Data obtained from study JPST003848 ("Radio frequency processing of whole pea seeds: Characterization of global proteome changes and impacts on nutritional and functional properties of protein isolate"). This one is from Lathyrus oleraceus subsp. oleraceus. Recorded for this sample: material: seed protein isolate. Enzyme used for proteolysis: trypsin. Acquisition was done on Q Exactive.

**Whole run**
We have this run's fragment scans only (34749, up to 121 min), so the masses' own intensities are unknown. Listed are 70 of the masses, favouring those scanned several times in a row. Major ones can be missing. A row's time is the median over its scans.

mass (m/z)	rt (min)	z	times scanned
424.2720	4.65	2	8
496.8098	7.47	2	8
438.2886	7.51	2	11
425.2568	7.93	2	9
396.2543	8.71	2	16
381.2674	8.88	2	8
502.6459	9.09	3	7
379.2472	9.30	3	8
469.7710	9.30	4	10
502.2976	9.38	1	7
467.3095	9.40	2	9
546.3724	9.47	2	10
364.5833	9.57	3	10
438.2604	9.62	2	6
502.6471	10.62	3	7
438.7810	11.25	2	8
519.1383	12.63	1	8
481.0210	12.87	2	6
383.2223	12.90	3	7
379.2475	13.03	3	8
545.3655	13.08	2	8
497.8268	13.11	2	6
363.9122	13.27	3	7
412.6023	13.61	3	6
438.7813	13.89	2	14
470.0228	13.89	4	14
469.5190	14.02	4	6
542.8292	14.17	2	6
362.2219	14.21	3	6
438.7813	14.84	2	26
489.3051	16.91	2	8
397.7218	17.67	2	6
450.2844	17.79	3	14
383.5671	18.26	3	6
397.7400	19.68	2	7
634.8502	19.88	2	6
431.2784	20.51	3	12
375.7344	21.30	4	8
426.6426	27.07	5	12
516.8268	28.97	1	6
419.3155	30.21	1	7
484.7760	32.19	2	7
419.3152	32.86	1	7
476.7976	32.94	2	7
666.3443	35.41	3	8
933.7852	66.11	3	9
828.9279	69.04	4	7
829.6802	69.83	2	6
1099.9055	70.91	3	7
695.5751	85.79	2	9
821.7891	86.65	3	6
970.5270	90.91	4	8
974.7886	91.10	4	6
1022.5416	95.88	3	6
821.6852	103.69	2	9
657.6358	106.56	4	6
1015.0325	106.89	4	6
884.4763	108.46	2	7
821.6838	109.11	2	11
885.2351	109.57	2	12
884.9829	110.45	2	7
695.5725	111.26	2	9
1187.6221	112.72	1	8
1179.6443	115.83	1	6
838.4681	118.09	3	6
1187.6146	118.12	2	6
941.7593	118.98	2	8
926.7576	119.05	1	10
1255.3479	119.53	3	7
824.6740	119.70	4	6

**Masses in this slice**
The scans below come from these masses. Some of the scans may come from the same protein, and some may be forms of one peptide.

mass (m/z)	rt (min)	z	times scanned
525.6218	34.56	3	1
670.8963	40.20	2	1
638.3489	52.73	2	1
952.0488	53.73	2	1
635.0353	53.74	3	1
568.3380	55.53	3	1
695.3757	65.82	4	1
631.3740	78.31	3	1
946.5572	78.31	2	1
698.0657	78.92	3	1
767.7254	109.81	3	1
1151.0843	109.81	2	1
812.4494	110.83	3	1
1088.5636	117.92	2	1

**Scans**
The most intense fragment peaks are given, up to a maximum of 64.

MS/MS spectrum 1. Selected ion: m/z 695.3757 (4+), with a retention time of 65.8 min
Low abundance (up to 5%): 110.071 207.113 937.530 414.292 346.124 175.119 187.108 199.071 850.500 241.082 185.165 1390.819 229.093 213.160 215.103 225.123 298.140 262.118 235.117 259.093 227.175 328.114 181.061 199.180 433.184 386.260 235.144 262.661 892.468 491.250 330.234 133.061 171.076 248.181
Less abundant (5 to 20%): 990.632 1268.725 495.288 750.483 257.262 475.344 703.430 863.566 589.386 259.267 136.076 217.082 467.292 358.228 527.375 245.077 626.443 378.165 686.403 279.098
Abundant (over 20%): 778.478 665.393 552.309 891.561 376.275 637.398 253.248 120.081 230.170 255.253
Putative peptide: [TMT6plex]-GAHGIIIVYDVTDEESFNNVK[TMT6plex]
Conf.: very high, 99%
Source protein: Ras- protein RABD2a (KIW84_046334, A0A9D5AYG3)
Ion assignments:
Imm-H	110.071
Imm-F	120.081
Imm-Y	136.076
int. IV-CO	185.165
int. DV-CO	187.108
int. TD-H2O	199.071
int. II-CO	199.180
int. IV	213.160
int. DV	215.103
int. TD	217.082
int. II	227.175
int. NN	229.093
whole tag	230.170
int. EE-H2O	241.082
int. DE	245.077
int. EE	259.093
int. FN	262.118
int. YD	279.098
int. TDE-H2O	328.114
a2	330.234
int. TDE	346.124
b2	358.228
y1	376.275
int. VYD	378.165
a3	467.292
y2	475.344
int. IVYD	491.250
b3	495.288
b4	552.309
y3	589.386
a5	637.398
b5	665.393
y4-NH3	686.403
y4	703.430
a6	750.483
b6	778.478
y5	850.500
a7	863.566
b7	891.561
y6	937.530
b8	990.632
b10	1268.725

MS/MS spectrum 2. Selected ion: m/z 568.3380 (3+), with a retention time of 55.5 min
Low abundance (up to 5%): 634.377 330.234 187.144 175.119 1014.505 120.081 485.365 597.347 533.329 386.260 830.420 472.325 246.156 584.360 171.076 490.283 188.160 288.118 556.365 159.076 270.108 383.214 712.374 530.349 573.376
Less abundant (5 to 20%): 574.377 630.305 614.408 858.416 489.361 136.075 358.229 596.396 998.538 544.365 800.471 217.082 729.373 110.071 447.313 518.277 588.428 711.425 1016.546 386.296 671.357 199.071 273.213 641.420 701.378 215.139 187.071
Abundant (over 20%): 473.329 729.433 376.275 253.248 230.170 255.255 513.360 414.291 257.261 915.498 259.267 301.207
Putative peptide: [TMT6plex]-ALVTDADTLTPK[TMT6plex]
Conf.: very high, 99%
Source protein: Disease resistance response protein Pi176 (P13239)
Ion assignments:
int. DA-CO	159.076
int. DA	187.071
int. TL-CO	187.144
int. TD-H2O	199.071
int. TL	215.139
int. TD	217.082
whole tag	230.170
int. TDA-H2O	270.108
a1	273.213
int. TDA	288.118
b1	301.207
y1	376.275
a2	386.296
b2	414.291
y2	473.329
a3	485.365
b3	513.360
y3-H2O	556.365
y3	574.377
b4-H2O	596.396
b4	614.408
b5-H2O	711.425
b5	729.433
b6	800.471
b7	915.498
b8-H2O	998.538
b8	1016.546

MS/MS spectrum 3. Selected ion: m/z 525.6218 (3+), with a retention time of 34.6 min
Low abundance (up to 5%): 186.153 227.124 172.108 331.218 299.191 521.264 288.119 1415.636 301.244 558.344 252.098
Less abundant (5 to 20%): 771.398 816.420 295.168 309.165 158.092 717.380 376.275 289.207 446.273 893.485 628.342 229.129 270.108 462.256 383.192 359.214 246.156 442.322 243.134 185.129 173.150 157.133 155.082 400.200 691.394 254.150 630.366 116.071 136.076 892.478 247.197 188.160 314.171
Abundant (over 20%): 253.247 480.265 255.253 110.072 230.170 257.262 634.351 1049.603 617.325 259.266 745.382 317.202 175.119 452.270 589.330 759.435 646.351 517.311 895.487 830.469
Putative peptide: [TMT6plex]-SYHQALEASIAR
Conf.: very high, 99%
Source protein: galactinol--sucrose galactosyltransferase (KIW84_052580, A0A9D5AHM3)
Ion assignments:
Imm-H	110.072
Imm-Y	136.076
int. AL-CO	157.133
y1-NH3	158.092
y1	175.119
int. AL	185.129
y2-NH3	229.129
whole tag	230.170
int. LE	243.134
y2	246.156
int. EAS-H2O	270.108
int. EAS	288.119
a1	289.207
b3²⁺	309.165
int. ALE	314.171
b1	317.202
b5-NH3²⁺	400.200
y4	446.273
a2	452.270
b2-H2O	462.256
b2	480.265
y5	517.311
b7-NH3²⁺	521.264
a3	589.330
b3	617.325
y6-H2O	628.342
y6	646.351
b4	745.382
y7	759.435
b5	816.420
y8	830.469

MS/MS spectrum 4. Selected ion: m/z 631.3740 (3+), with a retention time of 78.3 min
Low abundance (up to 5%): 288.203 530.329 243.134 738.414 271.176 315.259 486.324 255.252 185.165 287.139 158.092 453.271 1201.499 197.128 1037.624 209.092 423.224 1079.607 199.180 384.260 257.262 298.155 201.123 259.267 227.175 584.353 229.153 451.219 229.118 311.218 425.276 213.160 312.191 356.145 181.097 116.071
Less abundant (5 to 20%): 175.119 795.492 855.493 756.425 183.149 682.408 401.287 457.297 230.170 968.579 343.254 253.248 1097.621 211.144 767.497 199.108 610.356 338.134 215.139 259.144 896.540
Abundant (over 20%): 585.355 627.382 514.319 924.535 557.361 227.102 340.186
Putative peptide: [TMT6plex]-INGAPIELVEPEILR
Conf.: very high, 99%
Source protein: 40S ribosomal protein S16 (KIW84_010238, A0A9D4YMT2)
Ion assignments:
y1-NH3	158.092
y1	175.119
int. PI-CO	183.149
int. LV-CO	185.165
int. EP-CO	199.108
int. IL-CO	199.180
int. VE-CO	201.123
int. EP-H2O	209.092
int. PI	211.144
int. LV	213.160
int. IE-CO	215.139
int. EP	227.102
int. IL	227.175
int. VE	229.118
whole tag	230.170
int. IE	243.134
y2-NH3	271.176
y2	288.203
a1	315.259
int. EPE-H2O	338.134
int. PIE	340.186
b1	343.254
int. EPE	356.145
y3-NH3	384.260
y3	401.287
int. PIEL	453.271
b2	457.297
a3	486.324
b3	514.319
y4	530.329
a4	557.361
b4	585.355
y5-NH3	610.356
y5	627.382
b5	682.408
y6-H2O	738.414
y6	756.425
a6	767.497
b6	795.492
y7	855.493
a7	896.540
b7	924.535
y8	968.579
b8	1037.624
y9-H2O	1079.607
y9	1097.621

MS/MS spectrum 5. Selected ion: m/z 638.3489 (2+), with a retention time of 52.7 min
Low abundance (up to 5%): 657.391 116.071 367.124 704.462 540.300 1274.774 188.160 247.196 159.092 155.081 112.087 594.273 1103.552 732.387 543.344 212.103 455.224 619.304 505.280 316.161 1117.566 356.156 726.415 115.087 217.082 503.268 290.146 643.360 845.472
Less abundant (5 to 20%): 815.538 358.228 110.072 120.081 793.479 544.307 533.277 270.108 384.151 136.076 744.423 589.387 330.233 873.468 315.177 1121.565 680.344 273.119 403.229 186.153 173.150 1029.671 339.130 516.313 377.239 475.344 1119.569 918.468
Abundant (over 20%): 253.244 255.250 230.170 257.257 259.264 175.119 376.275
Putative peptide: [TMT6plex]-QWLSEIDR
Conf.: very high, 99%
Source protein: Ras- protein RABD2a (KIW84_046334, A0A9D5AYG3)
Ion assignments:
Imm-R-NH3	112.087
Imm-W	159.092
y1	175.119
whole tag	230.170
y2-NH3	273.119
y2	290.146
a1	330.233
b1	358.228
y3	403.229
a2	516.313
b2	544.307
y5	619.304
b3	657.391
b4-H2O	726.415
y6	732.387
b4	744.423
a5	845.472
b5	873.468
y7	918.468

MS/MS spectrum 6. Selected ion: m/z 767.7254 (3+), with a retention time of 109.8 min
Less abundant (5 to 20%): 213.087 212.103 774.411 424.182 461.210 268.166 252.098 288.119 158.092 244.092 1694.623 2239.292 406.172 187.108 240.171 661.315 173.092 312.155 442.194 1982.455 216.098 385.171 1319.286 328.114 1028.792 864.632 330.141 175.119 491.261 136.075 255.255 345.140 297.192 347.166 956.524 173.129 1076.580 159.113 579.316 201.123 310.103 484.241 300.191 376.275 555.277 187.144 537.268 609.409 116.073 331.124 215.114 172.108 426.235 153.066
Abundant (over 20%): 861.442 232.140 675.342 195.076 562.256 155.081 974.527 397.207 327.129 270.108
Putative peptide: [Acetyl]-STGPGLESLVDQTISVITNDGR
Conf.: very high, 99%
Source protein: U6 snRNA-associated Sm-like protein LSm8 (LSM8, A0A9D4VPJ8)
Ion assignments:
int. GP	155.081
y1-NH3	158.092
int. SV-CO	159.113
int. SL-CO	173.129
y1	175.119
int. SV	187.108
int. SL	201.123
int. GPG	212.103
b2-H2O	213.087
y2-NH3	215.114
int. TN	216.098
y2	232.140
int. DQ	244.092
int. PGL	268.166
b3-H2O	270.108
b3	288.119
int. SLV	300.191
int. DQT-H2O	327.129
y3-NH3	330.141
int. TND	331.124
int. DQT	345.140
y3	347.166
b4	385.171
int. PGLE	397.207
b5-H2O	424.182
b5	442.194
y4	461.210
int. PGLES	484.241
b6-H2O	537.268
b6	555.277
y5	562.256
y6	675.342
y7	774.411
y8	861.442
y9-H2O	956.524
y9	974.527

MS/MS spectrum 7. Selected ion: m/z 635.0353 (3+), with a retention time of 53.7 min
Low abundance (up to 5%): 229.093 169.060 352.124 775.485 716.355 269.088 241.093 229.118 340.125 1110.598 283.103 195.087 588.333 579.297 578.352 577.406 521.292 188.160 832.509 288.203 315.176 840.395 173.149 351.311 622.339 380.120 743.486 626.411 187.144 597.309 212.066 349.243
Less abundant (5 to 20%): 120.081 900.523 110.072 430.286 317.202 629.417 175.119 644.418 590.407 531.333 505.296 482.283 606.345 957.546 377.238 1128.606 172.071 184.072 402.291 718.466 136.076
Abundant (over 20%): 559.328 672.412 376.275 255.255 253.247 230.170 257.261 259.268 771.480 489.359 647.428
Putative peptide: [TMT6plex]-SIEIVEGNGGAGTIK[TMT6plex]
Conf.: very high, 99%
Source protein: Disease resistance response protein Pi176 (P13239) (or a close relative)
Ion assignments:
int. GN	172.071
int. GNG	229.093
int. VE	229.118
whole tag	230.170
b1	317.202
y1	376.275
a2	402.291
b2	430.286
y2	489.359
a3	531.333
b3	559.328
y3	590.407
y4-H2O	629.417
a4	644.418
y4	647.428
b4	672.412
y5	718.466
a5	743.486
b5	771.480
y6	775.485
y7	832.509
b6	900.523
b7	957.546
b9-H2O	1110.598
b9	1128.606

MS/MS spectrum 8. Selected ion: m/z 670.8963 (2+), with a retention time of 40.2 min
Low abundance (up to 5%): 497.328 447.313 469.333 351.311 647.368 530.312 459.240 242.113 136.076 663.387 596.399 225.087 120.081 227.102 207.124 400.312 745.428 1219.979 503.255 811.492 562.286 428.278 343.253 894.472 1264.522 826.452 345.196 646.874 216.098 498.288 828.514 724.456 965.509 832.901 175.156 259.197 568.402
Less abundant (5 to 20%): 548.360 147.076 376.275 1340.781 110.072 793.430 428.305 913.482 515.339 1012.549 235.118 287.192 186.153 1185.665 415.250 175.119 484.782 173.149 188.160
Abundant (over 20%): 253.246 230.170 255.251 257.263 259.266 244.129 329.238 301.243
Putative peptide: [TMT6plex]-VVSYDTAK[TMT6plex]
Conf.: very high, 99%
Source protein: Ras- protein RABD2a (KIW84_046334, A0A9D5AYG3)
Ion assignments:
Imm-Y	136.076
whole tag	230.170
a1	301.243
b1	329.238
y1	376.275
a2	400.312
b2	428.305
y2	447.313
b3-H2O	497.328
b3	515.339
y3	548.360
y4	663.387
b5	793.430
y5	826.452
b6	894.472
y6	913.482
b7	965.509
y7	1012.549
p	1340.781

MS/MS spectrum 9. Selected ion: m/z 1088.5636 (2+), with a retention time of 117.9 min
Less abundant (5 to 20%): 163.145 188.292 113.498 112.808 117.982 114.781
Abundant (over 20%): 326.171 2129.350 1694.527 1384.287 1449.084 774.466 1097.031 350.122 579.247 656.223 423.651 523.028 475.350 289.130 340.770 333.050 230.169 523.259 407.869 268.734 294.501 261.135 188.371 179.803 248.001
Putative peptide: no reliable match

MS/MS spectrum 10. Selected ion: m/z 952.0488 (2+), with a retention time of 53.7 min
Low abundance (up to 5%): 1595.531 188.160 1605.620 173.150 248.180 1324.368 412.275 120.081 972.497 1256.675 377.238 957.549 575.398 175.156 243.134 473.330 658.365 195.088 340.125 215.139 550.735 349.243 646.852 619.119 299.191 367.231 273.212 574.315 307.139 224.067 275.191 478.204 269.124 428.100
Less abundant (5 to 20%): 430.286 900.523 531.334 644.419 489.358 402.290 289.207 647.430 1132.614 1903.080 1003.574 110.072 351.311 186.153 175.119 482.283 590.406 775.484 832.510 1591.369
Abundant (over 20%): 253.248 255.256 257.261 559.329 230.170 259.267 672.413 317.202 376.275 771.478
The same neutral mass as scan 7, in a different charge state and at about the same time. The peaks in common include scan 7's b6, b7, y1, y2, y3, y4, y6 and y7.
Putative peptide: [TMT6plex]-SIEIVEGNGGAGTIK[TMT6plex]
Conf.: very high, 99%
Source protein: Disease resistance response protein Pi176 (P13239) (or a close relative)
Ion assignments:
whole tag	230.170
a1	289.207
b1	317.202
y1	376.275
a2	402.290
b2-H2O	412.275
b2	430.286
y2	489.358
a3	531.334
b3	559.329
y3	590.406
a4	644.419
y4	647.430
b4	672.413
b5	771.478
y6	775.484
y7	832.510
b6	900.523
b7	957.549
y9	1003.574
y10	1132.614
b11	1256.675
p	1903.080

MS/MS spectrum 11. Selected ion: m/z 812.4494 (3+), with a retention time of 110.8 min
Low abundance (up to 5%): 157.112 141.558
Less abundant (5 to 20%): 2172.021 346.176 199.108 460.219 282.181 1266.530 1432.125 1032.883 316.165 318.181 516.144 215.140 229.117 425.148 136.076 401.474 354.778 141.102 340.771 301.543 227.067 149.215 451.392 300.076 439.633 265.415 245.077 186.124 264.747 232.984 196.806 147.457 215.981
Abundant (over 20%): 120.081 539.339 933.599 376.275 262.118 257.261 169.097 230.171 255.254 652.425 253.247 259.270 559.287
Putative peptide: [Acetyl]-GVFNVEDEITSVVAPAILYK[TMT6plex]
Conf.: high, 90%
Source protein: Disease resistance response protein Pi176 (P13239) (or a close relative)
Ion assignments:
Imm-F	120.081
Imm-Y	136.076
int. AP-CO	141.102
int. AP	169.097
b2	199.108
int. IT	215.140
int. ED-H2O	227.067
int. VE	229.117
whole tag	230.171
int. ED	245.077
int. FN	262.118
int. PAI	282.181
a3	318.181
b3	346.176
y1	376.275
b4	460.219
y2	539.339
b5	559.287
y3	652.425
y6	933.599

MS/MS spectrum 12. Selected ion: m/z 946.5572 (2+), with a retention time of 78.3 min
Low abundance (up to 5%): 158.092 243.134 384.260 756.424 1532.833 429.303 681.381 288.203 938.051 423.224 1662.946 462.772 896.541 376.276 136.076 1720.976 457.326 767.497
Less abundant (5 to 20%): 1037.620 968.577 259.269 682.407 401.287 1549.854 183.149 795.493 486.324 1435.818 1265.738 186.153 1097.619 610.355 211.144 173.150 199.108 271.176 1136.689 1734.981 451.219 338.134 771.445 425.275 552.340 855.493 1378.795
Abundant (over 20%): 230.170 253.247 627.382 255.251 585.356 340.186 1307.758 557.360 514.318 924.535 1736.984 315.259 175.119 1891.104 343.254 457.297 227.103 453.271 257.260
Same neutral mass as scan 4, at another charge and at about the same time. The peaks in common include that scan's y1, y2, y3, y5, y6, y7, y8 and y9.
Putative peptide: [TMT6plex]-INGAPIELVEPEILR
Conf.: very high, 99%
Source protein: 40S ribosomal protein S16 (KIW84_010238, A0A9D4YMT2)
Ion assignments:
y1-NH3	158.092
y1	175.119
int. PI-CO	183.149
int. EP-CO	199.108
int. PI	211.144
int. EP	227.103
whole tag	230.170
int. IE	243.134
y2-NH3	271.176
y2	288.203
a1	315.259
int. PIE	340.186
b1	343.254
y3-NH3	384.260
y3	401.287
a2	429.303
int. PIEL	453.271
b2	457.297
a3	486.324
b3	514.318
int. PIELV	552.340
a4	557.360
b4	585.356
y5-NH3	610.355
y5	627.382
y12-NH3²⁺	681.381
b5	682.407
y6	756.424
a6	767.497
b6	795.493
y7	855.493
a7	896.541
b7	924.535
p-NH3²⁺	938.051
y8	968.577
b8	1037.620
y9	1097.619
b9	1136.689
b10	1265.738
y11	1307.758
y12	1378.795
y13	1435.818
y14-NH3	1532.833
y14	1549.854

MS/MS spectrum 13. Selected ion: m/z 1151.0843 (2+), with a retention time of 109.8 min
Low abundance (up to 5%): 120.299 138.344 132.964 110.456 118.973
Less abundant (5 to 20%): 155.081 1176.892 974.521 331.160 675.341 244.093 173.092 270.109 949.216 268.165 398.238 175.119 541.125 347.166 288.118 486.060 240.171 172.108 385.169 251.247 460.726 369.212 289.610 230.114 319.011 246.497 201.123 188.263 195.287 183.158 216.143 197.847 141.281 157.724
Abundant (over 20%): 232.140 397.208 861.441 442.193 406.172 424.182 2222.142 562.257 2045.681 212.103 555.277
The same neutral mass as scan 6, in a different charge state and at about the same time. Recurring here: scan 6's b6, y1, y2, y3, y5, y6, y8 and y9.
Putative peptide: [Acetyl]-STGPGLESLVDQTISVITNDGR
Conf.: very high, 99%
Source protein: U6 snRNA-associated Sm-like protein LSm8 (LSM8, A0A9D4VPJ8)
Ion assignments:
int. GP	155.081
y1	175.119
int. SL	201.123
int. GPG	212.103
int. QT	230.114
y2	232.140
int. DQ	244.093
int. PGL	268.165
b3-H2O	270.109
b3	288.118
y3	347.166
b4	385.169
int. PGLE	397.208
b5-H2O	424.182
b5	442.193
b6	555.277
y5	562.257
y6	675.341
y8	861.441
y9	974.521

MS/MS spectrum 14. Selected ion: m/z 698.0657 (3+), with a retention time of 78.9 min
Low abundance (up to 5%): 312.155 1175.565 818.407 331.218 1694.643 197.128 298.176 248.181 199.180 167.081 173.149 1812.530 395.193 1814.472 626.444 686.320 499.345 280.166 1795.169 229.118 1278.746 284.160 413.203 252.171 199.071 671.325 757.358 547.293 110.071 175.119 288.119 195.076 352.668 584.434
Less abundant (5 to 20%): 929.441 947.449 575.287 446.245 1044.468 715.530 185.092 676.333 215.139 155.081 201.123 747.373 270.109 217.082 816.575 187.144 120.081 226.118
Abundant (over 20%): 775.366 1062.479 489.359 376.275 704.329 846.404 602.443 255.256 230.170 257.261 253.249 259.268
Putative peptide: [TMT6plex]-TDEEAATDLTTLLIK[TMT6plex]
Conf.: very high, 99%
Source protein: Carboxypeptidase (KIW84_074534, A0A9D4ZY98)
Ion assignments:
int. LT-CO	187.144
int. LT-H2O	197.128
int. TD-H2O	199.071
int. DL-CO	201.123
int. LT	215.139
int. TD	217.082
int. DL	229.118
whole tag	230.170
int. ATD-H2O	270.109
int. ATD	288.119
b1	331.218
y1	376.275
b2	446.245
y2	489.359
a3	547.293
b3	575.287
y3-H2O	584.434
y3	602.443
a4	676.333
b4-H2O	686.320
b4	704.329
y4	715.530
a5	747.373
b5-H2O	757.358
b5	775.366
y5	816.575
a6	818.407
b6	846.404
b7-H2O	929.441
b7	947.449
b8-H2O	1044.468
b8	1062.479
b9	1175.565

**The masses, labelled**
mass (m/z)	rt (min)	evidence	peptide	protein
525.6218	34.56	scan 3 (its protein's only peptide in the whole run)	[TMT6plex]-SYHQALEASIAR	galactinol--sucrose galactosyltransferase (A0A9D5AHM3) (rests on one peptide)
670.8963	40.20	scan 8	[TMT6plex]-VVSYDTAK[TMT6plex]	Ras- protein RABD2a (A0A9D5AYG3)
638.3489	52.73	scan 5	[TMT6plex]-QWLSEIDR	Ras- protein RABD2a (A0A9D5AYG3)
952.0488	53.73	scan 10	[TMT6plex]-SIEIVEGNGGAGTIK[TMT6plex]	Disease resistance response protein Pi176 (P13239) (or a close relative)
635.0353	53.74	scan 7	[TMT6plex]-SIEIVEGNGGAGTIK[TMT6plex]	Disease resistance response protein Pi176 (P13239) (or a close relative)
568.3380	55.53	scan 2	[TMT6plex]-ALVTDADTLTPK[TMT6plex]	Disease resistance response protein Pi176 (P13239)
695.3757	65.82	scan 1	[TMT6plex]-GAHGIIIVYDVTDEESFNNVK[TMT6plex]	Ras- protein RABD2a (A0A9D5AYG3)
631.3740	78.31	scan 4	[TMT6plex]-INGAPIELVEPEILR	40S ribosomal protein S16 (A0A9D4YMT2)
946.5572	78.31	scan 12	[TMT6plex]-INGAPIELVEPEILR	40S ribosomal protein S16 (A0A9D4YMT2)
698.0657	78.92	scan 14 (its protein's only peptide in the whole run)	[TMT6plex]-TDEEAATDLTTLLIK[TMT6plex]	Carboxypeptidase (A0A9D4ZY98) (rests on one peptide)
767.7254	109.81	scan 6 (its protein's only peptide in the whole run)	[Acetyl]-STGPGLESLVDQTISVITNDGR	LSM8 (rests on one peptide)
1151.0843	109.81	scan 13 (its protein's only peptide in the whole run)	[Acetyl]-STGPGLESLVDQTISVITNDGR	LSM8 (rests on one peptide)
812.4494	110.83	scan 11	[Acetyl]-GVFNVEDEITSVVAPAILYK[TMT6plex]	Disease resistance response protein Pi176 (P13239) (or a close relative)
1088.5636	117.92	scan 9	not assigned	-

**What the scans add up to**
- Scans 1, 5 and 8: 3 peptides of Ras- protein RABD2a (KIW84_046334, A0A9D5AYG3). These scans cover residues 81-109 and 131-138 of its 204 residues.
- Scans 2, 7, 10 and 11: 3 peptides of Disease resistance response protein Pi176 (P13239). These scans cover residues 2-33 and 40-54 of its 159 residues. 2 of the peptides could also come from a close relative.